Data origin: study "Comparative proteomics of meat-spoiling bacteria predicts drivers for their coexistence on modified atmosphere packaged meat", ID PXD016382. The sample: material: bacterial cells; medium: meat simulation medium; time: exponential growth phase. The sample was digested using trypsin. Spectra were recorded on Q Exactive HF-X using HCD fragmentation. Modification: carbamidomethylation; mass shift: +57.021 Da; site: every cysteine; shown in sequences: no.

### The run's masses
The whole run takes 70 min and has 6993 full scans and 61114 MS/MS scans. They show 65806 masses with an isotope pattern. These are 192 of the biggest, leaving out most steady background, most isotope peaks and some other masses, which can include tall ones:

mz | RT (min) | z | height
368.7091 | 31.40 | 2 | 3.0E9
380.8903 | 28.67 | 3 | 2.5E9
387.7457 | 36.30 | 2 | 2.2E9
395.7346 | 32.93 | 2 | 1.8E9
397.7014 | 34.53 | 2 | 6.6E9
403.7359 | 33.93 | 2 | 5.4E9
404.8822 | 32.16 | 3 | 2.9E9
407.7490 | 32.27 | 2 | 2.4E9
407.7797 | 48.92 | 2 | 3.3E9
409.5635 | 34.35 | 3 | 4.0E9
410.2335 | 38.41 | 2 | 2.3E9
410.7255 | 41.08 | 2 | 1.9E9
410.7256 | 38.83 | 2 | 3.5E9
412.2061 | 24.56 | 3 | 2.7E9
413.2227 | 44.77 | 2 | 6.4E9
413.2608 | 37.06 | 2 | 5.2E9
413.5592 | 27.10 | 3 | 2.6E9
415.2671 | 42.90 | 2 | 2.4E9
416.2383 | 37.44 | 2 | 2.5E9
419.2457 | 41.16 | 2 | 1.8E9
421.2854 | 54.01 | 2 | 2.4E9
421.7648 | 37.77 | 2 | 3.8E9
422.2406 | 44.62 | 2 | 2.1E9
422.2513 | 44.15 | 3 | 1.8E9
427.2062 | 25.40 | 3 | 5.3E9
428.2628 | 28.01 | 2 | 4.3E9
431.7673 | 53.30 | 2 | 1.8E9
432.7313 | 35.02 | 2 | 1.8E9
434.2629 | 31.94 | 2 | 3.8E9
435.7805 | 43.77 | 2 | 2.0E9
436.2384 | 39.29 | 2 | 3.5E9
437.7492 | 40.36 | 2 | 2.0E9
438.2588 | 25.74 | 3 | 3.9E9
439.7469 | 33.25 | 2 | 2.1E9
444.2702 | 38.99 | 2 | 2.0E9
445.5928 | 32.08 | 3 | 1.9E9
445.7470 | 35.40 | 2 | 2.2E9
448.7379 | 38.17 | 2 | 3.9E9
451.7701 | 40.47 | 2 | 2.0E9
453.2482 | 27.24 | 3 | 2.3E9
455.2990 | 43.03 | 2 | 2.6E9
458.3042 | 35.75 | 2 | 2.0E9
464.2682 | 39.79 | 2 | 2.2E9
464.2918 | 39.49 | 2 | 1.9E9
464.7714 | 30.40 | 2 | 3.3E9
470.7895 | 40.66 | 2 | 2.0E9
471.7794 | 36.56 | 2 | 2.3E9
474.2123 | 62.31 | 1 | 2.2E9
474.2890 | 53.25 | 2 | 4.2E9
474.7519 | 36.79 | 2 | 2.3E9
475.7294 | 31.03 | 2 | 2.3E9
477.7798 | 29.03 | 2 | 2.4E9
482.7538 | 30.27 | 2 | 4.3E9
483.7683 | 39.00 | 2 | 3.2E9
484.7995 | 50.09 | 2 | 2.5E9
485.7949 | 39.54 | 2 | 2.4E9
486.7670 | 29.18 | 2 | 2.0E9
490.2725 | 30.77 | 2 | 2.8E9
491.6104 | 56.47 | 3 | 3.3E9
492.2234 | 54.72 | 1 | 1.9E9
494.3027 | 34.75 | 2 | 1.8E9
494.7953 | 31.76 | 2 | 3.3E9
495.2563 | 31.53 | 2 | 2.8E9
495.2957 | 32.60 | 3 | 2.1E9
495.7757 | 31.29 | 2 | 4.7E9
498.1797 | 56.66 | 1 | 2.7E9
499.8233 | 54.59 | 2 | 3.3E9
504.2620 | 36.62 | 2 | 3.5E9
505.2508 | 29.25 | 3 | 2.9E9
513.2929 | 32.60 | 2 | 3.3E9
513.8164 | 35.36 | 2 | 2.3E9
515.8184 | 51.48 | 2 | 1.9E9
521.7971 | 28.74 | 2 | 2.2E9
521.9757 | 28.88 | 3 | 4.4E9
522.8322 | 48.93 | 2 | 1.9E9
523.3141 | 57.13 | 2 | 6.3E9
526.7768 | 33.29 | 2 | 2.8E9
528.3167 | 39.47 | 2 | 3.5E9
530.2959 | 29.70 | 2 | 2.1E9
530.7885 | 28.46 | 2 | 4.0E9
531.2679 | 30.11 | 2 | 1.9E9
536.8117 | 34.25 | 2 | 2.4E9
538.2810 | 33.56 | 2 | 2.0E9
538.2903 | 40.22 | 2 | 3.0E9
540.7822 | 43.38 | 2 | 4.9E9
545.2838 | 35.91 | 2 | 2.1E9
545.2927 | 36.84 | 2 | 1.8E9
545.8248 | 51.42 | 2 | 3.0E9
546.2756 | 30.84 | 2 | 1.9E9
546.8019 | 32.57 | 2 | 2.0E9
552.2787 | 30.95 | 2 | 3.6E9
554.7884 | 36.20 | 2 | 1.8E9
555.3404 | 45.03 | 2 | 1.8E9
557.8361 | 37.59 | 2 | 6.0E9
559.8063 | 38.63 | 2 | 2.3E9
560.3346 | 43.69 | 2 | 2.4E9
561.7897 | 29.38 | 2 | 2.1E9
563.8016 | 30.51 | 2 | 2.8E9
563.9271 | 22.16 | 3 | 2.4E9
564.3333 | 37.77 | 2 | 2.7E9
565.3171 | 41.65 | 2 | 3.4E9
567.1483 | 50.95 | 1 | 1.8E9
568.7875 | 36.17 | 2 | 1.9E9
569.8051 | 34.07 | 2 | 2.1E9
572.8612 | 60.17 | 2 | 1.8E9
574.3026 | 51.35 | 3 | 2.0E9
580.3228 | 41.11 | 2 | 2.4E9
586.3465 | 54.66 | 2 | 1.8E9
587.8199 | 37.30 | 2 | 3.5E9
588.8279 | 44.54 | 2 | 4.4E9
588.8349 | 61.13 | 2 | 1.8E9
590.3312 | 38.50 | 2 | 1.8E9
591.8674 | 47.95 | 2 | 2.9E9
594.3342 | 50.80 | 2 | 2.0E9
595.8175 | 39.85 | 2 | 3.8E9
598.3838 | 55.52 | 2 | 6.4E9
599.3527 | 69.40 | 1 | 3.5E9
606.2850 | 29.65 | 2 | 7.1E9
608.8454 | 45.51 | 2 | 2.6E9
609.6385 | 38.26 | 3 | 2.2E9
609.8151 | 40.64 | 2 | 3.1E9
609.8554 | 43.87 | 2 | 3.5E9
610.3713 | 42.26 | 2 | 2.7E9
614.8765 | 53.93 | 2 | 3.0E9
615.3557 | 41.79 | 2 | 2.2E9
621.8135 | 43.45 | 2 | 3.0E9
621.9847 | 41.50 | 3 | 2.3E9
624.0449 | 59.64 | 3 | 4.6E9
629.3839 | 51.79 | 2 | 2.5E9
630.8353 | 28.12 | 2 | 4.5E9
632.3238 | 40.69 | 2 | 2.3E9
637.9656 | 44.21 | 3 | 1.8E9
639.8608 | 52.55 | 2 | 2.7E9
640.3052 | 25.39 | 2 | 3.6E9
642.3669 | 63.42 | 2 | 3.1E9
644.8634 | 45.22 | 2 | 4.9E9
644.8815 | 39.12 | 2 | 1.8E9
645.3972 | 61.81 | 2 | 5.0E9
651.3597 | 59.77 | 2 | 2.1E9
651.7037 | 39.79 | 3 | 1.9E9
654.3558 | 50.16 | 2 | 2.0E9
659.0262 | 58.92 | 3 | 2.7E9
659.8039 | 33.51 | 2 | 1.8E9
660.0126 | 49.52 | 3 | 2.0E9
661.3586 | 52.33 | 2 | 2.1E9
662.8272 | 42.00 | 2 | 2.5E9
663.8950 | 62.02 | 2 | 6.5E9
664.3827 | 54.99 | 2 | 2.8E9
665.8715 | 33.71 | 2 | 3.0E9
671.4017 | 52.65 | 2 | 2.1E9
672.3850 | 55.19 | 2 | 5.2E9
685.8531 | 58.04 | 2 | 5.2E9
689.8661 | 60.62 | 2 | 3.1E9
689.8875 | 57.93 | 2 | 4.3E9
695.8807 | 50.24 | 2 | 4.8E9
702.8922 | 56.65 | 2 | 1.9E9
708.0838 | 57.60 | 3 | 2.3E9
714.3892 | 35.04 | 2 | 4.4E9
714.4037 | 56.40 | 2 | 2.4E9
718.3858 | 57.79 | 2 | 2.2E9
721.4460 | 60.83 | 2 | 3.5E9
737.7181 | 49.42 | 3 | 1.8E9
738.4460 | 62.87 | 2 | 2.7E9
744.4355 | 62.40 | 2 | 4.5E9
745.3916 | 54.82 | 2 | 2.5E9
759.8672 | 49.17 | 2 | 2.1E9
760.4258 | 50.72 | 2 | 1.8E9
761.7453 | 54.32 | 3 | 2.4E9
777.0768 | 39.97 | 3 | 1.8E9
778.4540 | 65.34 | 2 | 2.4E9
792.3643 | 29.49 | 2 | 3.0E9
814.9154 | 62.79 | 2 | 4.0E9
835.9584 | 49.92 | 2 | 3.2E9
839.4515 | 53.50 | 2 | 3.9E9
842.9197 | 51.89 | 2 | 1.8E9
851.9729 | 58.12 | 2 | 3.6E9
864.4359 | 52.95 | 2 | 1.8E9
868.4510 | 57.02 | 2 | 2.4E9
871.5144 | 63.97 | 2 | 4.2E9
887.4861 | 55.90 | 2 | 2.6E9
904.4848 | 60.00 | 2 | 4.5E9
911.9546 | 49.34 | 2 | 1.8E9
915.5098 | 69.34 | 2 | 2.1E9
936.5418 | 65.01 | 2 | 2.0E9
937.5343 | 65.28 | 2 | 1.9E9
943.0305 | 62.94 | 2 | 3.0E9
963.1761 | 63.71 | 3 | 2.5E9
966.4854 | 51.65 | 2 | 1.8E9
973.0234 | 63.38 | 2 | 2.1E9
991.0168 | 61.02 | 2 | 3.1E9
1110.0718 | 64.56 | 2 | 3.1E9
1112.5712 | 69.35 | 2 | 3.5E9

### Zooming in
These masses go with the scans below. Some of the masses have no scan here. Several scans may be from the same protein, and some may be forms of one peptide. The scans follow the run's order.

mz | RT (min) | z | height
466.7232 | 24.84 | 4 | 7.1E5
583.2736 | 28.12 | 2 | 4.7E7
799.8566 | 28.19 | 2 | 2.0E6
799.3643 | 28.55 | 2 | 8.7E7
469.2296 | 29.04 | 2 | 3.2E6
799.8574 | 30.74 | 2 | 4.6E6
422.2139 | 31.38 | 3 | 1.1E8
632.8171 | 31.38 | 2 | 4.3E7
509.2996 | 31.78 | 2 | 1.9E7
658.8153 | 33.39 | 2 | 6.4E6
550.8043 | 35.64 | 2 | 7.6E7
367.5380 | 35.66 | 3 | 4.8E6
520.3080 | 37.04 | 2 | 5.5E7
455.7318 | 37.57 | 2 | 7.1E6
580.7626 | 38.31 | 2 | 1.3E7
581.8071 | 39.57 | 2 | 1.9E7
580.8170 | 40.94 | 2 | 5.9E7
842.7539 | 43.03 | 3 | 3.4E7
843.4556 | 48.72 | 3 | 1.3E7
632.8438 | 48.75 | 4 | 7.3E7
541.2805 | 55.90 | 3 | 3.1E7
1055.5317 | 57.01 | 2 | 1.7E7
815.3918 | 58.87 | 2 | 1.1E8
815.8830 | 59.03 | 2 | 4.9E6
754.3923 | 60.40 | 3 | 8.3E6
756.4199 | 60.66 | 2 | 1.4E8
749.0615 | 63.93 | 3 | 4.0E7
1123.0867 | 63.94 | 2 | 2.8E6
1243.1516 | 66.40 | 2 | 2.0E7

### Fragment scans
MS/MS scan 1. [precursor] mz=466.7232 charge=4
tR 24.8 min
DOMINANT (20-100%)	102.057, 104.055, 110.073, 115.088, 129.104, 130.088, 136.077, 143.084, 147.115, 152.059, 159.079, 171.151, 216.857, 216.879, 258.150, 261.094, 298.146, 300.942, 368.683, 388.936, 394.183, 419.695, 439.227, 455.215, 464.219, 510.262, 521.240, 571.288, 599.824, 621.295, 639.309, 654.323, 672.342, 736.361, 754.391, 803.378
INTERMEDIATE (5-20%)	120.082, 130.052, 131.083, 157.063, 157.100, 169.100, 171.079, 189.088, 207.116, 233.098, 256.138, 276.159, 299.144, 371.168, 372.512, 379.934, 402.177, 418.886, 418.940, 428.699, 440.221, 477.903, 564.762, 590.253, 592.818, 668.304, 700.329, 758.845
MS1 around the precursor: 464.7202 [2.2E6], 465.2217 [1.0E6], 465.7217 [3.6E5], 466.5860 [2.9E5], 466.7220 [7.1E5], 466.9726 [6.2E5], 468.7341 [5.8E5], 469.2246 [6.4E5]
Ion assignments: 147.115 (y1 +K), 276.159 (y2 +E), 439.227 (y3 +Y), 510.262 (y4 +A), 639.309 (y5 +E), 736.361 (y6 +P), 368.683 (y6^2+), 668.304 (b6), 428.699 (b8^2+ +TS), 464.219 (b9^2+ +A), 521.240 (b10^2+ +N), 564.762 (b11^2+ +S), 129.104 (y1-H2O), 130.088 (y1-NH3), 258.150 (y2-H2O), 621.295 (y5-H2O), 419.695 (b8-H2O^2+), 455.215 (b9-H2O^2+), 298.146 (int(PEA)), 590.253 (int(PEAYE)), 102.057 (immonium E), 110.073 (immonium H), 136.077 (immonium Y)
Match: HKN(+0.98)SAETSANSPEAYEK [very likely]

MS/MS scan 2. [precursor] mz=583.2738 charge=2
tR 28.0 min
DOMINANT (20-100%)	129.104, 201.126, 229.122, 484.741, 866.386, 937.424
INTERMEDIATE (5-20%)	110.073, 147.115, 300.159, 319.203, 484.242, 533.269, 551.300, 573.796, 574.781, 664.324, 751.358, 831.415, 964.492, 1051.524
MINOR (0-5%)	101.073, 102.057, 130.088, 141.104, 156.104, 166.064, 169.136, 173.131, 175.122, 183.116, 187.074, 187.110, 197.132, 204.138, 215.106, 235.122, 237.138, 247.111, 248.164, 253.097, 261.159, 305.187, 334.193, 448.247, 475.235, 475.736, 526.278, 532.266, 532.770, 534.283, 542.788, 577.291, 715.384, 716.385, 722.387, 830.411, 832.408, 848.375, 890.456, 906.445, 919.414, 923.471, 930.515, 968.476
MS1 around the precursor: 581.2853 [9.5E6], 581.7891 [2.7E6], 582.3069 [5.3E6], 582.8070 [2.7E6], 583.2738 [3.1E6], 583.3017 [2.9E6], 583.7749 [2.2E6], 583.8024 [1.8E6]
Ion assignments: 147.115 (y1 +K), 248.164 (y2 +T), 319.203 (y3 +A), 448.247 (y4 +E), 577.291 (y5 +E), 664.324 (y6 +S), 751.358 (y7 +S), 866.386 (y8 +D), 937.424 (y9 +A), 229.122 (b2 +DL), 300.159 (b3 +A), 129.104 (y1-H2O), 130.088 (y1-NH3), 848.375 (y8-H2O), 919.414 (y9-H2O), 201.126 (a2), 187.074 (int(AD)), 102.057 (immonium E)
Match: DLADSSEEATK [near certain]

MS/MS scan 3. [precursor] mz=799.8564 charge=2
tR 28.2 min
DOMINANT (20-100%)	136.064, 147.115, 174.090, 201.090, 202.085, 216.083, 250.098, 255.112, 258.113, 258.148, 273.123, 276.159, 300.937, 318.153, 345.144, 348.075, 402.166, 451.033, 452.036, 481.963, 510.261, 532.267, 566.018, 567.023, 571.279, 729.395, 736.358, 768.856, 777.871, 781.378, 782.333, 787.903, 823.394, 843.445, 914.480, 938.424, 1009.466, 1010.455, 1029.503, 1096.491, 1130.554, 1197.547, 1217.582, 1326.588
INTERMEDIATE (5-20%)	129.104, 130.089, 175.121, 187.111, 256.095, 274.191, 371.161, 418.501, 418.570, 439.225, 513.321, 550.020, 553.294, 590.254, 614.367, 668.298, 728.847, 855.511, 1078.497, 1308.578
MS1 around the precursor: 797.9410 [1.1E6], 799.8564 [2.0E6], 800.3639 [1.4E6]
Against scan 1, the neutral mass is about 265.17 Da lighter. Shared peaks include scan 1's y1, y2, y3, y4 and y6.
Ion assignments: 147.115 (y1 +K), 276.159 (y2 +E), 439.225 (y3 +Y), 510.261 (y4 +A), 736.358 (y6 +PE), 823.394 (y7 +S), 938.424 (y8 +N(+0.98)), 1009.466 (y9 +A), 1096.491 (y10 +S), 1197.547 (y11 +T), 1326.588 (y12 +E), 202.085 (b2 +NS), 273.123 (b3 +A), 402.166 (b4 +E), 590.254 (b6 +TS), 129.104 (y1-H2O), 130.089 (y1-NH3), 258.148 (y2-H2O), 1308.578 (y12-H2O), 255.112 (b3-H2O), 256.095 (b3-NH3), 174.090 (a2), 371.161 (int(AN(+0.98)SP))
Match: NSAETSAN(+0.98)SPEAYEK [near certain]

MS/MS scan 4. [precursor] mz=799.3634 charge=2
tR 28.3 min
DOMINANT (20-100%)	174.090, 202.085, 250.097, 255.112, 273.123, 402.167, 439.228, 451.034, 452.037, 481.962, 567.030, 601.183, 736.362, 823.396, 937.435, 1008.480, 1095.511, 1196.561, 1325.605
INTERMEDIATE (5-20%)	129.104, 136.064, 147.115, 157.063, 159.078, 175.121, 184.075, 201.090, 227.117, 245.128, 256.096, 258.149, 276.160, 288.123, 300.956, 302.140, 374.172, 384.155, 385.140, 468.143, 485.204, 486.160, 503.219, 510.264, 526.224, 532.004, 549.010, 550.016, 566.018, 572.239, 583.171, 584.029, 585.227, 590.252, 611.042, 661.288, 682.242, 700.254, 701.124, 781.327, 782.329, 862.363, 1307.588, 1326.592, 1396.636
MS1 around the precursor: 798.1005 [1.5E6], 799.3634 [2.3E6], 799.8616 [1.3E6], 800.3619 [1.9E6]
Against scan 3, this peptide measures about 0.99 Da lighter. Shared peaks include scan 3's b4, b6, y1, y2, y3, y4, y6 and y7. Shifted by that mass: scan 3's y8 to 937.435, y9 to 1008.480, y10 to 1095.511, y11 to 1196.561, y12 to 1325.605.
Ion assignments: 147.115 (y1 +K), 276.160 (y2 +E), 439.228 (y3 +Y), 510.264 (y4 +A), 736.362 (y6 +PE), 823.396 (y7 +S), 937.435 (y8 +N), 1008.480 (y9 +A), 1095.511 (y10 +S), 1196.561 (y11 +T), 1325.605 (y12 +E), 1396.636 (y13 +A), 202.085 (b2 +NS), 273.123 (b3 +A), 402.167 (b4 +E), 503.219 (b5 +T), 590.252 (b6 +S), 661.288 (b7 +A), 862.363 (b9 +NS), 129.104 (y1-H2O), 258.149 (y2-H2O), 1307.588 (y12-H2O), 184.075 (b2-H2O), 255.112 (b3-H2O), 256.096 (b3-NH3), 384.155 (b4-H2O), 385.140 (b4-NH3), 485.204 (b5-H2O), 572.239 (b6-H2O), 174.090 (a2), 245.128 (a3), 374.172 (a4), 159.078 (int(SA)), 201.090 (int(AE)), 288.123 (int(SAE)), 302.140 (int(AET))
Match: NSAETSANSPEAYEK [near certain]

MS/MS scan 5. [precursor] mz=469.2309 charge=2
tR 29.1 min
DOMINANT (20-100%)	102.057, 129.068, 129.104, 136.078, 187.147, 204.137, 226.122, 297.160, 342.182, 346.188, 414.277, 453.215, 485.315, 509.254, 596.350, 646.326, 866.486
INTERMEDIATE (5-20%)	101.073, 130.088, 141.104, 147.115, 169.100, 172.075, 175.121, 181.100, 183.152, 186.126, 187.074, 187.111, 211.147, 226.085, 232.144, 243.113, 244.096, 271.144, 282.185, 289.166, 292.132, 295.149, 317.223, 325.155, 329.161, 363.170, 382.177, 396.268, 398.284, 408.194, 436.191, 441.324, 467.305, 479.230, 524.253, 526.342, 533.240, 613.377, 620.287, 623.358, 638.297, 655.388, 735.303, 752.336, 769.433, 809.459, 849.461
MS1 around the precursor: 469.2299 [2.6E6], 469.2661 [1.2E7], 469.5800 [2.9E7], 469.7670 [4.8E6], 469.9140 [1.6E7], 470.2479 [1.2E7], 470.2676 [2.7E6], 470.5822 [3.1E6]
Ion assignments: 175.121 (y1 +R), 289.166 (y2 +N), 533.240 (y4 +EN(+0.98)), 646.326 (y5 +L), 292.132 (b2 +YQ), 101.073 (immonium Q), 102.057 (immonium E), 136.078 (immonium Y)
Match: YQLEN(+0.98)NR [toss-up]; alternatively YQLENN(+0.98)R [long shot]
Same sequence; the site is what is uncertain.

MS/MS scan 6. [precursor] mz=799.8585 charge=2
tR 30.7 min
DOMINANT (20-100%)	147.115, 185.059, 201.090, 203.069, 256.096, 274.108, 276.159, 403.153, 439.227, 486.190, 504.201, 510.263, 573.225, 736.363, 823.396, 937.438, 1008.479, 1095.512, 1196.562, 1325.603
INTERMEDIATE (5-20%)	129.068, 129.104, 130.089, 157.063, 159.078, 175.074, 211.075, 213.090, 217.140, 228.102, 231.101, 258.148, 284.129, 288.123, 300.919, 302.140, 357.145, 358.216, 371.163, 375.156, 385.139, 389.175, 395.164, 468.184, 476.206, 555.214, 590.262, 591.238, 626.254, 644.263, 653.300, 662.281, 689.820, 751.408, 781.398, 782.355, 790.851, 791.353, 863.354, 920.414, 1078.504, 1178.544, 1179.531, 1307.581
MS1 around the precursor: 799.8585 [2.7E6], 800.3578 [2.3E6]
Same precursor as scan 3, but 3 min later. A modification may sit on another residue here, which would move the fragments between the two sites. Shared peaks include that scan's y1, y2, y3, y4, y6 and y7.
Ion assignments: 147.115 (y1 +K), 276.159 (y2 +E), 439.227 (y3 +Y), 510.263 (y4 +A), 736.363 (y6 +PE), 823.396 (y7 +S), 937.438 (y8 +N), 1008.479 (y9 +A), 1095.512 (y10 +S), 1196.562 (y11 +T), 1325.603 (y12 +E), 203.069 (b2 +N(+0.98)S), 274.108 (b3 +A), 403.153 (b4 +E), 504.201 (b5 +T), 591.238 (b6 +S), 863.354 (b9 +ANS), 129.104 (y1-H2O), 130.089 (y1-NH3), 258.148 (y2-H2O), 920.414 (y8-NH3), 1178.544 (y11-H2O), 1179.531 (y11-NH3), 689.820 (y13-H2O^2+), 185.059 (b2-H2O), 256.096 (b3-H2O), 385.139 (b4-H2O), 486.190 (b5-H2O), 573.225 (b6-H2O), 644.263 (b7-H2O), 175.074 (a2), 375.156 (a4), 476.206 (a5), 790.851 (prec-H2O^2+), 159.078 (int(SA)), 201.090 (int(AE)), 213.090 (int(ET-H2O)), 231.101 (int(ET)), 284.129 (int(AET-H2O)), 288.123 (int(SAE)), 302.140 (int(AET)), 389.175 (int(SAET)), 791.353 (prec-H2O^2+ isotope)
Match: N(+0.98)SAETSANSPEAYEK [near certain]

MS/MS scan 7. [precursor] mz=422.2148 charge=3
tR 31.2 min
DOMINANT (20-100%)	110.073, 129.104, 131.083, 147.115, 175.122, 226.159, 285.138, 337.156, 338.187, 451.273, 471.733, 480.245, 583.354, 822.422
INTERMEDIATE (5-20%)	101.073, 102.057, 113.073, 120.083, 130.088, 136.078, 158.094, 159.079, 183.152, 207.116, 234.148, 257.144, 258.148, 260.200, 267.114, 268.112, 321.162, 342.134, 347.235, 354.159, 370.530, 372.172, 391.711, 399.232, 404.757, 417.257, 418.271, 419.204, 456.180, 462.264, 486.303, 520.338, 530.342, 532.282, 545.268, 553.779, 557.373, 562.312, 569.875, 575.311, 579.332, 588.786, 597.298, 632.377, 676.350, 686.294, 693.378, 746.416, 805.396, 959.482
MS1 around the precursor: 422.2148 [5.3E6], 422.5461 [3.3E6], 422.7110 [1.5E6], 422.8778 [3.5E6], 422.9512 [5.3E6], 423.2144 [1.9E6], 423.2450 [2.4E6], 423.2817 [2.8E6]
Ion assignments: 175.122 (y1 +R), 338.187 (y2 +Y), 451.273 (y3 +I), 579.332 (y4 +Q), 693.378 (y5 +N), 822.422 (y6 +E), 959.482 (y7 +H), 480.245 (y7^2+), 553.779 (y8^2+ +F), 597.298 (y9^2+ +S), 159.079 (b2 +AS), 686.294 (b6), 158.094 (y1-NH3), 321.162 (y2-NH3), 562.312 (y4-NH3), 676.350 (y5-NH3), 805.396 (y6-NH3), 471.733 (y7-NH3^2+), 545.268 (y8-NH3^2+), 588.786 (y9-NH3^2+), 131.083 (a2), 257.144 (int(FH-CO)), 267.114 (int(HE)), 285.138 (int(FH)), 354.159 (int(SFH-H2O)), 372.172 (int(SFH)), 101.073 (immonium Q), 102.057 (immonium E), 110.073 (immonium H), 120.083 (immonium F), 136.078 (immonium Y)
Match: ASFHENQIYR [near certain]

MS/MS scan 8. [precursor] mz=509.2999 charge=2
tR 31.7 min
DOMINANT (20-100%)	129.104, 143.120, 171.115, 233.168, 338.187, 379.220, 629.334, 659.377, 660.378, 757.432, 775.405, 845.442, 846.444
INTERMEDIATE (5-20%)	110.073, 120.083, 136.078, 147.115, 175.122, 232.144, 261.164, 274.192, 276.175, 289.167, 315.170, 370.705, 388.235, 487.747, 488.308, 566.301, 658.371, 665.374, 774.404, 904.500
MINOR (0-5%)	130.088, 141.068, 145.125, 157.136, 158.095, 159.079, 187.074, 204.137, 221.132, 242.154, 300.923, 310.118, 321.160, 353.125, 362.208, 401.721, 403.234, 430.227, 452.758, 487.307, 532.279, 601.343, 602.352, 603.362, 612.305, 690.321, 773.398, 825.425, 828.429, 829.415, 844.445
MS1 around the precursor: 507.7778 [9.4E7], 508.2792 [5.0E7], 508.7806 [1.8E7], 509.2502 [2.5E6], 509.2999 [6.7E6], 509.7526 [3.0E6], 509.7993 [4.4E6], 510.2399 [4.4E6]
Ion assignments: 175.122 (y1 +R), 274.192 (y2 +V), 403.234 (y3 +E), 532.279 (y4 +E), 629.334 (y5 +P), 315.170 (y5^2+), 757.432 (y6 +K), 379.220 (y6^2+), 904.500 (y7 +F), 452.758 (y7^2+), 261.164 (b2 +IF), 158.095 (y1-NH3), 612.305 (y5-NH3), 370.705 (y6-NH3^2+), 233.168 (a2), 120.083 (immonium F)
Match: IFKPEEVR [near certain]
Apparently also in the isolation window: GIADGNVVNR (2+), giving 171.115 (b2), 242.154 (b3), 289.167 (y2), 388.235 (y3), 487.307 (y4), 658.371 (y6), 773.398 (y7), 844.445 (y8)

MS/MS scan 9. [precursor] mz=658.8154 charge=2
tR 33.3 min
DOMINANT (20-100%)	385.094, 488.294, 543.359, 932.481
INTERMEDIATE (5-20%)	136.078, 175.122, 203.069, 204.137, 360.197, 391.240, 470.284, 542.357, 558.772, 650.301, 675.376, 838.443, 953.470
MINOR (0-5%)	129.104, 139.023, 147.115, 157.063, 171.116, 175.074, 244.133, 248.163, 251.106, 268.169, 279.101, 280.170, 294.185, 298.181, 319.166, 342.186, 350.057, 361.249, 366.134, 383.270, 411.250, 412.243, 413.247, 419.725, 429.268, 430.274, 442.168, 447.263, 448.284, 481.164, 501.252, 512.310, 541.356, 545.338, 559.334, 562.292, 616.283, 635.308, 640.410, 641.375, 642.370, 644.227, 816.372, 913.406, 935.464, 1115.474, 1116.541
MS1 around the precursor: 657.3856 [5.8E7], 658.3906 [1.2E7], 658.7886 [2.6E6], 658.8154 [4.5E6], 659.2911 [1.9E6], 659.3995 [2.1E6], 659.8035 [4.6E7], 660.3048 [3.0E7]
Ion assignments: 175.122 (y1 +R), 501.252 (y3 +YY), 816.372 (b6), 650.301 (prec-NH3^2+), 136.078 (immonium Y)
Match: REWTNEYYR [very likely]

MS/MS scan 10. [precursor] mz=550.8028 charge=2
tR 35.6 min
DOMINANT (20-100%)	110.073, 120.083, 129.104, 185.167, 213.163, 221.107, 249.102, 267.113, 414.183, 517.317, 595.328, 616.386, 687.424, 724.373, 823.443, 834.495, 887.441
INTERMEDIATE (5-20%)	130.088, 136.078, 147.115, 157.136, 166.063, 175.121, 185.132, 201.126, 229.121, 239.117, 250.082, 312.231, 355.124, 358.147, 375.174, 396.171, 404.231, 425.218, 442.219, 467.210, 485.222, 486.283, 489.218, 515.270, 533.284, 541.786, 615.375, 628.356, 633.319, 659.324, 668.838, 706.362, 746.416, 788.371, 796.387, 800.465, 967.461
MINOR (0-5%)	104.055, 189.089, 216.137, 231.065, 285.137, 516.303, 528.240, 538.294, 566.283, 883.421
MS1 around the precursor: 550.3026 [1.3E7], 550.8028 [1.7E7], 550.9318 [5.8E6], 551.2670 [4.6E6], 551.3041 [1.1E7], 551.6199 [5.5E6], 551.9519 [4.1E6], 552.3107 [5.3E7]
Ion assignments: 175.121 (y1 +R), 404.231 (y4 +GTA), 517.317 (y5 +I), 616.386 (y6 +V), 687.424 (y7 +A), 834.495 (y8 +F), 486.283 (y9^2+ +H), 267.113 (b2 +EH), 414.183 (b3 +F), 485.222 (b4 +A), 249.102 (b2-H2O), 396.171 (b3-H2O), 467.210 (b4-H2O), 566.283 (b5-H2O), 239.117 (a2), 185.167 (int(VI-CO)), 213.163 (int(VI)), 285.137 (int(HF)), 110.073 (immonium H), 120.083 (immonium F)
Match: EHFAVIGTAR [near certain]

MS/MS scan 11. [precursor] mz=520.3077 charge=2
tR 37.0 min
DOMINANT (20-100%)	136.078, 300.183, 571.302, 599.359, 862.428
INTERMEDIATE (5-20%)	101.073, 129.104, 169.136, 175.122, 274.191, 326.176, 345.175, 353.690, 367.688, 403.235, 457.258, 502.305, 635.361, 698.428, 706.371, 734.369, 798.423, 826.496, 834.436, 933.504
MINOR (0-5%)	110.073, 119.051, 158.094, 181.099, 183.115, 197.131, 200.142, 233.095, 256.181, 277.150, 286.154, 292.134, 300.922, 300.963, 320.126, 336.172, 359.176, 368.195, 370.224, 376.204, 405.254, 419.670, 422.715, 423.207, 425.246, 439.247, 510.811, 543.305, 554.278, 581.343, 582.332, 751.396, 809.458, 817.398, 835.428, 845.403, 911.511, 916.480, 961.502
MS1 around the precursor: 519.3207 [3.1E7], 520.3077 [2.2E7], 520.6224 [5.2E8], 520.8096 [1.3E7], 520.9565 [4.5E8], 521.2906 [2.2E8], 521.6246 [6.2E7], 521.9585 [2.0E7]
Ion assignments: 175.122 (y1 +R), 635.361 (y5), 798.423 (y6 +Y), 911.511 (y7 +L), 405.254 (b3 +KLY), 502.305 (b4 +P), 158.094 (y1-NH3), 136.078 (immonium Y)
Match: KLYPSLYR [near certain]
Apparently also in the isolation window: RVGGSNYQVPVEVR (3+), giving 256.181 (b2), 274.191 (y2), 370.224 (b4), 403.235 (y3), 457.258 (b5), 571.302 (b6), 599.359 (y5), 698.428 (y6), 734.369 (b7), 862.428 (b8), 961.502 (b9)

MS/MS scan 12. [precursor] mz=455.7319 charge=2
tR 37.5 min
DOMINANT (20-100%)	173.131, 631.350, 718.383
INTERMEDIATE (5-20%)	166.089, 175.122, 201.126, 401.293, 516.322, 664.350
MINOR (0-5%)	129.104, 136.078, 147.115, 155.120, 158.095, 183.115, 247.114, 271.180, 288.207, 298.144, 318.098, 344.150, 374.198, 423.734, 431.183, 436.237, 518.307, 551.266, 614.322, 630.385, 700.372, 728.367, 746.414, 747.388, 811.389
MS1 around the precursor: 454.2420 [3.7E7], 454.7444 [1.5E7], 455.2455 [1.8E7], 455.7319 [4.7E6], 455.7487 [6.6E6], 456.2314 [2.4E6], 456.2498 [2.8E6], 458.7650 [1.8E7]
Ion assignments: 175.122 (y1 +R), 436.237 (y3 +NF), 551.266 (y4 +D), 664.350 (y5 +I), 811.389 (y6 +M(+15.99)), 247.114 (b2 +VM(+15.99)), 158.095 (y1-NH3), 747.388 (y6-CH4SO), 183.115 (b2-CH4SO), 423.734 (prec-CH4SO^2+)
Match: VM(+15.99)IDNFR [very likely]

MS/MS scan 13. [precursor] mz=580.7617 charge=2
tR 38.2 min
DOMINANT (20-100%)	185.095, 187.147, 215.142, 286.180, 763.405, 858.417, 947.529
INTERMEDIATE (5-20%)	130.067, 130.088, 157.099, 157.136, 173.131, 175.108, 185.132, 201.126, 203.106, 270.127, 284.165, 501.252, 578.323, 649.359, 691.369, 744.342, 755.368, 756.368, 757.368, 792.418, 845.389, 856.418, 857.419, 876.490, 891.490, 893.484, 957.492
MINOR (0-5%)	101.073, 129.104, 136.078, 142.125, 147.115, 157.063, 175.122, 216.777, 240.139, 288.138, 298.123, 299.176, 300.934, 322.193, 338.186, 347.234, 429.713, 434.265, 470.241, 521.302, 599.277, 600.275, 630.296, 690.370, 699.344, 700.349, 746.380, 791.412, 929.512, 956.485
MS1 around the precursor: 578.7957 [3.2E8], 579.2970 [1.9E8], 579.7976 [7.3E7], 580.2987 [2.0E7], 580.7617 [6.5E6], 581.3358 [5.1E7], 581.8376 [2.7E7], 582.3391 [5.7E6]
Ion assignments: 175.122 (y1 +R), 338.186 (y2 +Y), 501.252 (y3 +Y), 630.296 (y4 +E), 744.342 (y5 +N), 845.389 (y6 +T), 298.123 (b2-H2O), 288.138 (a2), 136.078 (immonium Y)
Match: EWTNEYYR [very likely]
Apparently also in the isolation window: TIAINAGSSSLK (2+), giving 147.115 (y1), 215.142 (b2), 286.180 (b3), 347.234 (y3), 434.265 (y4), 521.302 (y5), 578.323 (y6), 649.359 (y7), 763.405 (y8), 876.490 (y9), 947.529 (y10)

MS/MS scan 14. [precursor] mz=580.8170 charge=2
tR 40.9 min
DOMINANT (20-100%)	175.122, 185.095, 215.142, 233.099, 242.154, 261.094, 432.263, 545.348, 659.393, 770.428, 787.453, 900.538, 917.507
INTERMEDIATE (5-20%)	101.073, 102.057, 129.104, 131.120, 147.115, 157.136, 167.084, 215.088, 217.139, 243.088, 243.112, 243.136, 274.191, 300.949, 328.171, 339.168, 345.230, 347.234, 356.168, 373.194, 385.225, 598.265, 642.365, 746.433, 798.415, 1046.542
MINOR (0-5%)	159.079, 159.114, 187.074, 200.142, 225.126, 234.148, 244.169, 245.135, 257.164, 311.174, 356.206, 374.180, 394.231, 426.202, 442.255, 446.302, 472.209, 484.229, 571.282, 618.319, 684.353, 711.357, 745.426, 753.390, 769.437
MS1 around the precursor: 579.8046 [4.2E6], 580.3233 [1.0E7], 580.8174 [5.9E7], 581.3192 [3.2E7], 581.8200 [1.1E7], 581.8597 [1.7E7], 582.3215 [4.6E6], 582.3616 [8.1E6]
Ion assignments: 175.122 (y1 +R), 274.191 (y2 +V), 345.230 (y3 +A), 432.263 (y4 +S), 545.348 (y5 +I), 659.393 (y6 +N), 787.453 (y7 +Q), 394.231 (y7^2+), 900.538 (y8 +I), 261.094 (b2 +EM), 374.180 (b3 +I), 257.164 (y2-NH3), 642.365 (y6-NH3), 769.437 (y7-H2O), 770.428 (y7-NH3), 385.225 (y7-H2O^2+), 442.255 (y8-NH3^2+), 356.168 (b3-H2O), 484.229 (b4-H2O), 711.357 (b6-H2O), 102.057 (a1), 233.099 (a2), 159.079 (int(SA)), 217.139 (int(MI-CO)), 242.154 (int(IQ)), 243.112 (int(QN)), 245.135 (int(MI)), 373.194 (int(MIQ)), 101.073 (immonium Q)
Match: EMIQNISAVR [near certain]
Apparently also in the isolation window: IEGGDELVLSK (2+), giving 147.115 (y1), 234.148 (y2), 243.136 (b2), 347.234 (y3), 446.302 (y4), 472.209 (b5), 917.507 (y9)

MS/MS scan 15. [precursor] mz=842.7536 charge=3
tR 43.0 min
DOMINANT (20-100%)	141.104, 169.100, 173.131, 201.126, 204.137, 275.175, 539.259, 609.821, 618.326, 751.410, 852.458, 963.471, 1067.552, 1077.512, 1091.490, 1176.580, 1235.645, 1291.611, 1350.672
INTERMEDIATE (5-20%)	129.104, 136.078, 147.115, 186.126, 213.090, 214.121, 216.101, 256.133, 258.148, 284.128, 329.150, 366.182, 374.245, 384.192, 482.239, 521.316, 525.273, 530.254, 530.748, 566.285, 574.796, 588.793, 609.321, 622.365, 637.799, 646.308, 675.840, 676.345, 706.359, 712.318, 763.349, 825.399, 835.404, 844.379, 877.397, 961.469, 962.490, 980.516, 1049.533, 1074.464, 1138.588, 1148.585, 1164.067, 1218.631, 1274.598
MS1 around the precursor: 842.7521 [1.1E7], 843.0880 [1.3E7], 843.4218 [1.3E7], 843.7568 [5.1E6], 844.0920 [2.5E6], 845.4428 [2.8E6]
Ion assignments: 147.115 (y1 +K), 204.137 (y2 +G), 275.175 (y3 +A), 374.245 (y4 +V), 521.316 (y5 +F), 622.365 (y6 +T), 751.410 (y7 +E), 852.458 (y8 +T), 980.516 (y9 +Q), 1067.552 (y10 +S), 1138.588 (y11 +A), 1235.645 (y12 +P), 618.326 (y12^2+), 1350.672 (y13 +D), 675.840 (y13^2+), 201.126 (b2 +SL), 258.148 (b3 +G), 706.359 (b6 +YRE), 835.404 (b7 +E), 963.471 (b8 +Q), 482.239 (b8^2+), 1077.512 (b9 +N), 539.259 (b9^2+), 1176.580 (b10 +V), 588.793 (b10^2+), 1291.611 (b11 +D), 646.308 (b11^2+), 129.104 (y1-H2O), 186.126 (y2-H2O), 1049.533 (y10-H2O), 525.273 (y10-H2O^2+), 609.321 (y12-H2O^2+), 530.254 (b9-H2O^2+), 530.748 (b9-NH3^2+), 637.799 (b11-NH3^2+), 173.131 (a2), 1148.585 (a10), 141.104 (int(PA-CO)), 169.100 (int(PA)), 213.090 (int(DP)), 214.121 (int(NV)), 216.101 (int(SQ)), 256.133 (int(PAS)), 284.128 (int(DPA)), 329.150 (int(NVD)), 384.192 (int(PASQ)), 136.078 (immonium Y), 609.821 (y12-H2O^2+ isotope), 676.345 (y13^2+ isotope)
Match: SLGYREEQNVDPASQTETFVAGK [near certain]

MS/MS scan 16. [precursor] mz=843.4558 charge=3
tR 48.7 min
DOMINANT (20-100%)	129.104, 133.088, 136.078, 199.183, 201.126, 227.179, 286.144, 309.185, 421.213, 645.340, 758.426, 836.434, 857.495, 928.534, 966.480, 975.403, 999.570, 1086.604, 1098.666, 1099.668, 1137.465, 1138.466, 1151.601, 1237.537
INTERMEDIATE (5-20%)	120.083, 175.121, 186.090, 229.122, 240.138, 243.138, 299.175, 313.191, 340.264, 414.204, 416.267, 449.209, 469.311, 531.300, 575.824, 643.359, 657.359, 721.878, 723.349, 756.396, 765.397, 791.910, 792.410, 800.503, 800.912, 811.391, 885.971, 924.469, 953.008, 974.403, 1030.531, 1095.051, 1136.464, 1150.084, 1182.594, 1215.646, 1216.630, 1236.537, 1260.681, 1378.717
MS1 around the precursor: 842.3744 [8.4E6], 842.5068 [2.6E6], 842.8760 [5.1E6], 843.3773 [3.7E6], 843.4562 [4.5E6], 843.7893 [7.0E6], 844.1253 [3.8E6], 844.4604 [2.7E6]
Ion assignments: 175.121 (y1 +R), 416.267 (y3 +QI), 531.300 (y4 +D), 645.340 (y5 +N), 758.426 (y6 +L), 857.495 (y7 +V), 928.534 (y8 +A), 999.570 (y9 +A), 1086.604 (y10 +S), 1215.646 (y11 +E), 1378.717 (y12 +Y), 966.480 (y17^2+), 1030.531 (y18^2+ +K), 1095.051 (y19^2+ +E), 1151.601 (y20^2+ +I), 227.179 (b2 +LI), 340.264 (b3 +I), 469.311 (b4 +E), 575.824 (b10^2+), 657.359 (b11^2+ +Y), 721.878 (b12^2+ +E), 765.397 (b13^2+ +S), 800.912 (b14^2+ +A), 836.434 (b15^2+ +A), 885.971 (b16^2+ +V), 756.396 (b13-H2O^2+), 791.910 (b14-H2O^2+), 199.183 (a2), 243.138 (int(IE)), 120.083 (immonium F), 136.078 (immonium Y), 792.410 (b14-H2O^2+ isotope)
Match: LIIEKPFGHDYESAAVLNDQIR [near certain]

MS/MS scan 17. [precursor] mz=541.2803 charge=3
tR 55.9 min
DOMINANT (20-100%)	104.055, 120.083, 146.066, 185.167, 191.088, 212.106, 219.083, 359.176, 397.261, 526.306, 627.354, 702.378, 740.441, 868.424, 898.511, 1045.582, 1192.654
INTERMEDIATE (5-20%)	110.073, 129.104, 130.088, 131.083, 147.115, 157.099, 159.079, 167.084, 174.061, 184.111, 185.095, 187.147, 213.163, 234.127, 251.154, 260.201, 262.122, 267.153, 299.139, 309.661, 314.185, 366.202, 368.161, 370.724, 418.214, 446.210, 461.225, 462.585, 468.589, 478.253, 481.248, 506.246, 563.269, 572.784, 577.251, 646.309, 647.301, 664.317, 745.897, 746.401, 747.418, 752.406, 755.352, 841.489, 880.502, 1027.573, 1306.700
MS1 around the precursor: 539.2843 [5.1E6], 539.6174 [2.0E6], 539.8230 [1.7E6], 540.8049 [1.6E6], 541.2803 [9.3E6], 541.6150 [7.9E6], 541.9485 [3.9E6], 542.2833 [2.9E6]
Ion assignments: 147.115 (y1 +K), 260.201 (y2 +L), 397.261 (y3 +H), 526.306 (y4 +E), 627.354 (y5 +T), 740.441 (y6 +I), 370.724 (y6^2+), 841.489 (y7 +T), 898.511 (y8 +G), 1045.582 (y9 +F), 1192.654 (y10 +F), 1306.700 (y11 +N), 702.378 (y12^2+ +P), 468.589 (y12^3+), 745.897 (y13^2+ +S), 219.083 (b2 +MS), 577.251 (b5 +PNF), 129.104 (y1-H2O), 130.088 (y1-NH3), 880.502 (y8-H2O), 1027.573 (y9-H2O), 191.088 (a2), 131.083 (int(GT-CO)), 157.099 (int(SP-CO)), 159.079 (int(GT)), 167.084 (int(SP-H2O)), 184.111 (int(PN-CO)), 185.095 (int(SP)), 212.106 (int(PN)), 234.127 (int(NF-CO)), 251.154 (int(HL)), 262.122 (int(NF)), 299.139 (int(SPN)), 359.176 (int(PNF)), 368.161 (int(TEH)), 446.210 (int(SPNF)), 481.248 (int(ITEH)), 506.246 (int(PNFF)), 563.269 (int(PNFFG)), 664.317 (int(PNFFGT)), 104.055 (immonium M), 110.073 (immonium H), 120.083 (immonium F), 746.401 (y13^2+ isotope)
Match: MSPNFFGTITEHLK [near certain]

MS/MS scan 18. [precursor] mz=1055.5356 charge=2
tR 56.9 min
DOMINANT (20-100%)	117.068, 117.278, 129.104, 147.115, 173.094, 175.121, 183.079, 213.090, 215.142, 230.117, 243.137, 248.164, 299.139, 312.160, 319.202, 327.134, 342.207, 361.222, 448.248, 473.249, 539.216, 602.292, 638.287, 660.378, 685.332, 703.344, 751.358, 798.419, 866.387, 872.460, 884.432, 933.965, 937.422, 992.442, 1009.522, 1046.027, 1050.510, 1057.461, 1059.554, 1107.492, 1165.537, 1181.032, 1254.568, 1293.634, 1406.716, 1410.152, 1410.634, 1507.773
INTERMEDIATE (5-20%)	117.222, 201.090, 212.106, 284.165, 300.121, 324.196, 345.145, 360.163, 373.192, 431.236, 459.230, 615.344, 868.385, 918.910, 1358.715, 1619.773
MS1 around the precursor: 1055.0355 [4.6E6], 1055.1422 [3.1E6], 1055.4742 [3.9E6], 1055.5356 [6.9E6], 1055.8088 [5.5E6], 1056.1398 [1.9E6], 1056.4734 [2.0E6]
Ion assignments: 147.115 (y1 +K), 248.164 (y2 +T), 319.202 (y3 +A), 448.248 (y4 +E), 751.358 (y7 +SSE), 866.387 (y8 +D), 937.422 (y9 +A), 1050.510 (y10 +L), 1165.537 (y11 +D), 1293.634 (y12 +K), 1406.716 (y13 +I), 1507.773 (y14 +T), 884.432 (y16^2+ +ME), 933.965 (y17^2+ +V), 243.137 (b2 +EI), 342.207 (b3 +V), 473.249 (b4 +M), 602.292 (b5 +E), 703.344 (b6 +T), 1059.554 (b9 +IKD), 1358.715 (b12 +LAD), 129.104 (y1-H2O), 324.196 (b3-H2O), 685.332 (b6-H2O), 798.419 (b7-H2O), 215.142 (a2), 1046.027 (prec-H2O^2+), 173.094 (int(AT)), 183.079 (int(EA-H2O)), 201.090 (int(EA)), 360.163 (int(VME))
Match: EIVMETIKDLADSSEEATK at M+1 [near certain]

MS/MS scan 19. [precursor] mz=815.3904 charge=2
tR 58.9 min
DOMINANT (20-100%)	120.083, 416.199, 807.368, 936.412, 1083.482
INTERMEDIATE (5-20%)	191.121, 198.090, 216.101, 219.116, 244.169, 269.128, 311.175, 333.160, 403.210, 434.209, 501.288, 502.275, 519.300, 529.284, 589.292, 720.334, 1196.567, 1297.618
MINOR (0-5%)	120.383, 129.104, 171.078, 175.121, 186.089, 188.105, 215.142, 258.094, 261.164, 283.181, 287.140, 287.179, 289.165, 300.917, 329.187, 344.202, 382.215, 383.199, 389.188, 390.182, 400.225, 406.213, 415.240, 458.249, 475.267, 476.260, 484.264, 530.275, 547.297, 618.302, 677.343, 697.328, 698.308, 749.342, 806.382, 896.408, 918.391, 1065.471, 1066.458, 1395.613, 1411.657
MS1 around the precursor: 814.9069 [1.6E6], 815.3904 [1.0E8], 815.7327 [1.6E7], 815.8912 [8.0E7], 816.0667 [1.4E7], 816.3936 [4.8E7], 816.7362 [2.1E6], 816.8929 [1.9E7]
Ion assignments: 175.121 (y1 +R), 289.165 (y2 +N), 403.210 (y3 +N), 589.292 (y4 +W), 720.334 (y5 +M), 807.368 (y6 +S), 936.412 (y7 +E), 1083.482 (y8 +F), 1196.567 (y9 +I), 1297.618 (y10 +T), 1411.657 (y11 +N), 219.116 (b2 +FA), 333.160 (b3 +N), 434.209 (b4 +T), 547.297 (b5 +I), 1065.471 (y8-H2O), 1066.458 (y8-NH3), 697.328 (y11-H2O^2+), 416.199 (b4-H2O), 529.284 (b5-H2O), 677.343 (b6-NH3), 191.121 (a2), 406.213 (a4), 519.300 (a5), 806.382 (prec-H2O^2+), 186.089 (int(AN)), 188.105 (int(NT-CO)), 198.090 (int(NT-H2O)), 215.142 (int(TI)), 216.101 (int(NT)), 261.164 (int(IF)), 269.128 (int(ANT-H2O)), 287.140 (int(ANT)), 311.175 (int(NTI-H2O)), 329.187 (int(NTI)), 400.225 (int(ANTI)), 476.260 (int(NTIF)), 120.083 (immonium F)
Match: FANTIFESMWNNR [near certain]
Apparently also in the isolation window: EKDFVILGFPCNQFMMQDPK (3+), giving 244.169 (y2), 618.302 (y5), 749.342 (y6), 896.408 (y7), 1395.613 (y11)

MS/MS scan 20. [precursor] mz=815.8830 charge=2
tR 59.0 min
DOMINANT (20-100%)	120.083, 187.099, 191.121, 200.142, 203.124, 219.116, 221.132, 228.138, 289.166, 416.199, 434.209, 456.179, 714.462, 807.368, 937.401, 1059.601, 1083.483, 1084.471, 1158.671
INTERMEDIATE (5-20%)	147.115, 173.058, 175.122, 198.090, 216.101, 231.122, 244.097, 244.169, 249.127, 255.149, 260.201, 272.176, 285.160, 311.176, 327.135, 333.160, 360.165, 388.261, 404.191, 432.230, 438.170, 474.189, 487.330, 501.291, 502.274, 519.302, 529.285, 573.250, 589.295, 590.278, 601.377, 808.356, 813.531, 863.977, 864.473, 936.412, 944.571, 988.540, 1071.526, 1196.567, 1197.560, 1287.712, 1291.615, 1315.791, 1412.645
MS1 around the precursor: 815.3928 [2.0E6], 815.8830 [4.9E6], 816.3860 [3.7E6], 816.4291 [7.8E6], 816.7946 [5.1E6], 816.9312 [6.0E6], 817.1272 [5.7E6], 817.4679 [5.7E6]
Compared with scan 19, the neutral mass is about 0.99 Da heavier. Recurring here: scan 19's b2, b3, b4, y1 and y2. Shifted by that mass: that scan's y3 to 404.191, y4 to 590.278, y6 to 808.356, y7 to 937.401, y8 to 1084.471.
Ion assignments: 175.122 (y1 +R), 289.166 (y2 +N), 404.191 (y3 +N(+0.98)), 590.278 (y4 +W), 808.356 (y6 +SM), 937.401 (y7 +E), 1084.471 (y8 +F), 1197.560 (y9 +I), 1412.645 (y11 +NT), 219.116 (b2 +FA), 333.160 (b3 +N), 434.209 (b4 +T), 573.250 (y4-NH3), 416.199 (b4-H2O), 529.285 (b5-H2O), 191.121 (a2), 807.368 (prec-NH3^2+), 120.083 (immonium F)
Match: FANTIFESMWN(+0.98)NR [very likely]

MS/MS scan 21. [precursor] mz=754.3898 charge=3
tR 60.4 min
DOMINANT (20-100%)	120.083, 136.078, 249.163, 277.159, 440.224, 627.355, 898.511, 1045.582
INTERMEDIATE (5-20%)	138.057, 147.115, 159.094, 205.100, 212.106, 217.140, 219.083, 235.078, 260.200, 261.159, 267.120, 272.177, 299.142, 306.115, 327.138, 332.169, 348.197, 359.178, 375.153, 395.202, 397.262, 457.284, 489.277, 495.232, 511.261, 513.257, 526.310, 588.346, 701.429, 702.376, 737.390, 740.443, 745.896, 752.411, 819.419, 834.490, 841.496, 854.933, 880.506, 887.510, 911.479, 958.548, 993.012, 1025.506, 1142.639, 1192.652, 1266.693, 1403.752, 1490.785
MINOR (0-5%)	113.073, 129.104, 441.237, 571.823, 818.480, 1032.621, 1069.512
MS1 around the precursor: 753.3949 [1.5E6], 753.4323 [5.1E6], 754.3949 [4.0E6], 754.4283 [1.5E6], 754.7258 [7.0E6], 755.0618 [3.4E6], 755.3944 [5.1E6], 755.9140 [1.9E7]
Compared with scan 17, this peptide measures about 639.33 Da heavier. The peaks in common include scan 17's y5, y6, y7, y8, y9, y10, y12^2+ and y13^2+.
Ion assignments: 147.115 (y1 +K), 260.200 (y2 +L), 397.262 (y3 +H), 526.310 (y4 +E), 627.355 (y5 +T), 740.443 (y6 +I), 841.496 (y7 +T), 898.511 (y8 +G), 1045.582 (y9 +F), 1192.652 (y10 +F), 1403.752 (y12 +PN), 702.376 (y12^2+), 1490.785 (y13 +S), 745.896 (y13^2+), 819.419 (y14^2+ +M(+15.99)), 854.933 (y15^2+ +A), 911.479 (y16^2+ +L), 993.012 (y17^2+ +Y), 277.159 (b2 +IY), 440.224 (b3 +Y), 1069.512 (b9), 129.104 (y1-H2O), 880.506 (y8-H2O), 249.163 (a2), 205.100 (int(FG)), 212.106 (int(PN)), 219.083 (int(AM(+15.99))), 235.078 (int(M(+15.99)S)), 299.142 (int(SPN)), 306.115 (int(AM(+15.99)S)), 327.138 (int(YY)), 332.169 (int(LAM(+15.99))), 348.197 (int(YLA)), 359.178 (int(PNF)), 495.232 (int(YLAM(+15.99))), 511.261 (int(YYLA)), 120.083 (immonium F), 136.078 (immonium Y)
Match: IYYLAM(+15.99)SPNFFGTITEHLK [near certain]

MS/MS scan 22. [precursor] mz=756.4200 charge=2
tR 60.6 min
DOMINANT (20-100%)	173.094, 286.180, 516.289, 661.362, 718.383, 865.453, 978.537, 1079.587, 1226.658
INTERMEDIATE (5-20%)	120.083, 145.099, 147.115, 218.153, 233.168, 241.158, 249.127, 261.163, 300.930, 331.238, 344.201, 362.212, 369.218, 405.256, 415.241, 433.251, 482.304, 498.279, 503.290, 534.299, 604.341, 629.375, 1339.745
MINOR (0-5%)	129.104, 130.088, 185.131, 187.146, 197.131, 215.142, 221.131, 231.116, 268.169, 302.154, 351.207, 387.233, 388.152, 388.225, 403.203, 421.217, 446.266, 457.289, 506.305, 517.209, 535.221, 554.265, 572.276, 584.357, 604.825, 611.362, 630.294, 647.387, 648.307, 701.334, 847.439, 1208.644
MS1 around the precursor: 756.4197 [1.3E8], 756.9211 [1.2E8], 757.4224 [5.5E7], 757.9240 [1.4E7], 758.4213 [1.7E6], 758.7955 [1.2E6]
Ion assignments: 147.115 (y1 +K), 218.153 (y2 +A), 331.238 (y3 +L), 446.266 (y4 +D), 503.290 (y5 +G), 604.341 (y6 +T), 661.362 (y7 +G), 718.383 (y8 +G), 865.453 (y9 +F), 978.537 (y10 +I), 1079.587 (y11 +T), 1226.658 (y12 +F), 1339.745 (y13 +L), 173.094 (b2 +TA), 286.180 (b3 +L), 433.251 (b4 +F), 534.299 (b5 +T), 647.387 (b6 +I), 129.104 (y1-H2O), 130.088 (y1-NH3), 847.439 (y9-H2O), 1208.644 (y12-H2O), 604.825 (y12-H2O^2+), 268.169 (b3-H2O), 415.241 (b4-H2O), 516.289 (b5-H2O), 629.375 (b6-H2O), 145.099 (a2), 405.256 (a4), 506.305 (a5), 185.131 (int(AL)), 187.146 (int(TI-CO)), 197.131 (int(TI-H2O)), 215.142 (int(TI)), 221.131 (int(FT-CO)), 231.116 (int(FT-H2O)), 233.168 (int(LF-CO)), 249.127 (int(FT)), 261.163 (int(LF)), 344.201 (int(LFT-H2O)), 362.212 (int(LFT)), 120.083 (immonium F)
Match: TALFTIFGGTGDLAK [near certain]

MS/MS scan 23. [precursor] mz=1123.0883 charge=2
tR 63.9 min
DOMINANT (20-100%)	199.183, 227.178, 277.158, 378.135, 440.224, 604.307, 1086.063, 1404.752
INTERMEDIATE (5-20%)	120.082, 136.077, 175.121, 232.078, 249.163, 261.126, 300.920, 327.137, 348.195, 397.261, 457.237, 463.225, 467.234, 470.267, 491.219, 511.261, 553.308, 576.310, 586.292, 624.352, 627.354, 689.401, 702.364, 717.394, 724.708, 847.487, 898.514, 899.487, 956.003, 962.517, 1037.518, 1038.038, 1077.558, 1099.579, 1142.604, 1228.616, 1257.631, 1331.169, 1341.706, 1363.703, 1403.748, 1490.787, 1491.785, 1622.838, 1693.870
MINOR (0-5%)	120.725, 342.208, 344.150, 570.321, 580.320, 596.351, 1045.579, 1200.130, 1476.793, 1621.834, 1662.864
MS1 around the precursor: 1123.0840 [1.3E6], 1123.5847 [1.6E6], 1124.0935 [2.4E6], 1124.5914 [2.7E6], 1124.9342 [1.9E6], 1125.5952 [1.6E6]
Compared with scan 21, this peptide measures about 15.99 Da lighter. The peaks in common include scan 21's b2, b3, y3, y5, y8, y9, y12 and y13.
Ion assignments: 397.261 (y3 +HLK), 627.354 (y5 +TE), 898.514 (y8 +GTI), 1045.579 (y9 +F), 1403.748 (y12 +PNF), 1490.787 (y13 +S), 1621.834 (y14 +M), 277.158 (b2 +IY), 440.224 (b3 +Y), 553.308 (b4 +L), 624.352 (b5 +A), 249.163 (a2), 596.351 (a5), 348.195 (int(YLA)), 511.261 (int(YYLA)), 120.082 (immonium F), 136.077 (immonium Y), 1491.785 (y13 isotope)
Match: IYYLAMSPNFFGTITEHLK [near certain]

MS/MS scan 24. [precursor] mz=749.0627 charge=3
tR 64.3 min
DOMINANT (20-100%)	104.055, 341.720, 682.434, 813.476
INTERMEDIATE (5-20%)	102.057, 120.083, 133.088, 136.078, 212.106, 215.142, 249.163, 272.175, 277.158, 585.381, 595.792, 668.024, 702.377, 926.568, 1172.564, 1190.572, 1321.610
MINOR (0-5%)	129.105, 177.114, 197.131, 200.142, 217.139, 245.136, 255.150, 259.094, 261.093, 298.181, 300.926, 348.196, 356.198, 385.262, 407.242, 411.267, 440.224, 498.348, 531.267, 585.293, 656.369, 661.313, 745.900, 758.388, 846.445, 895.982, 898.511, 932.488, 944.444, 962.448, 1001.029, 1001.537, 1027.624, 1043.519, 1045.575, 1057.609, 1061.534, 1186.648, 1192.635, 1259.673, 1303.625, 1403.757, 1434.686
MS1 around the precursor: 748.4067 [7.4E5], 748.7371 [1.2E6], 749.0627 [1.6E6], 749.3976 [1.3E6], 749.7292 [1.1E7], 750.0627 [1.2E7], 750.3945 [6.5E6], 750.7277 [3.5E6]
Same neutral mass as scan 23, in a different charge state and at about the same time. Recurring here: that scan's b2, b3, y8, y9 and y12.
Ion assignments: 898.511 (y8), 1045.575 (y9 +F), 1192.635 (y10 +F), 1403.757 (y12 +PN), 702.377 (y12^2+), 745.900 (y13^2+ +S), 277.158 (b2 +IY), 440.224 (b3 +Y), 129.105 (y1-H2O), 249.163 (a2), 348.196 (int(YLA)), 102.057 (immonium E), 104.055 (immonium M), 120.083 (immonium F), 136.078 (immonium Y)
Match: IYYLAMSPNFFGTITEHLK [very likely]
Apparently also in the isolation window: EEFEKIDAVEMLMPSLLPR (3+), giving 259.094 (b2), 272.175 (y2), 385.262 (y3), 498.348 (y4), 585.381 (y5), 682.434 (y6), 813.476 (y7), 1057.609 (y9), 1061.534 (b9), 1186.648 (y10), 1190.572 (b10), 1321.610 (b11)

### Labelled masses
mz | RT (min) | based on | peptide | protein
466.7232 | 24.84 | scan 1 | HKN(+0.98)SAETSANSPEAYEK | zwf
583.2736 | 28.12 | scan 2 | DLADSSEEATK | zwf
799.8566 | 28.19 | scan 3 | NSAETSAN(+0.98)SPEAYEK | zwf
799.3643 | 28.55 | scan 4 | NSAETSANSPEAYEK | zwf
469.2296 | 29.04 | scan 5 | YQLEN(+0.98)NR (only a guess) | zwf, if the peptide is right
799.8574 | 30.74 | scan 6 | N(+0.98)SAETSANSPEAYEK | zwf
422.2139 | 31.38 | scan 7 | ASFHENQIYR | zwf
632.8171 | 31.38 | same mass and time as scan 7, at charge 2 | ASFHENQIYR | zwf
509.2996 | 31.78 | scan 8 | IFKPEEVR | zwf
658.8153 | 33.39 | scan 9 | REWTNEYYR | zwf
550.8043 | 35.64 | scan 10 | EHFAVIGTAR | zwf
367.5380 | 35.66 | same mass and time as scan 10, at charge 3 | EHFAVIGTAR | zwf
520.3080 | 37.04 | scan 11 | KLYPSLYR | zwf
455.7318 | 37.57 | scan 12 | VM(+15.99)IDNFR | zwf
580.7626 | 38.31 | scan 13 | EWTNEYYR | zwf
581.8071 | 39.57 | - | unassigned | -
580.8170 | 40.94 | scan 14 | EMIQNISAVR | zwf
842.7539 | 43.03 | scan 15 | SLGYREEQNVDPASQTETFVAGK | zwf
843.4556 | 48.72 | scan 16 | LIIEKPFGHDYESAAVLNDQIR | zwf
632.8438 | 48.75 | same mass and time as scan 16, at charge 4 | LIIEKPFGHDYESAAVLNDQIR | zwf
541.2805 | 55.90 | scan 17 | MSPNFFGTITEHLK | zwf
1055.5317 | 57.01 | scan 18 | EIVMETIKDLADSSEEATK at M+1 | zwf
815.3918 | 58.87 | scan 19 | FANTIFESMWNNR | zwf
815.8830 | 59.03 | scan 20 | FANTIFESMWN(+0.98)NR | zwf
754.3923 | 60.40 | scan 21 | IYYLAM(+15.99)SPNFFGTITEHLK | zwf
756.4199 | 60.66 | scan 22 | TALFTIFGGTGDLAK | zwf
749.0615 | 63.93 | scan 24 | IYYLAMSPNFFGTITEHLK | zwf
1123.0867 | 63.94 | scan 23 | IYYLAMSPNFFGTITEHLK | zwf
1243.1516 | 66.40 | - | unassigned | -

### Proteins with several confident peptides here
- Scans 1, 2, 3, 4, 6, 7, 8, 9, 10, 11, 12, 13, 14, 15, 16, 17, 18, 19, 20, 21, 22, 23 and 24: 18 peptides of Glucose-6-phosphate 1-dehydrogenase (zwf, A0A2R8A1H6). These scans cover residues 6-20, 22-29, 38-75, 114-132, 145-176, 184-206, 275-282, 300-329 and 407-423 of its 494 residues. Scan 5 may belong here too.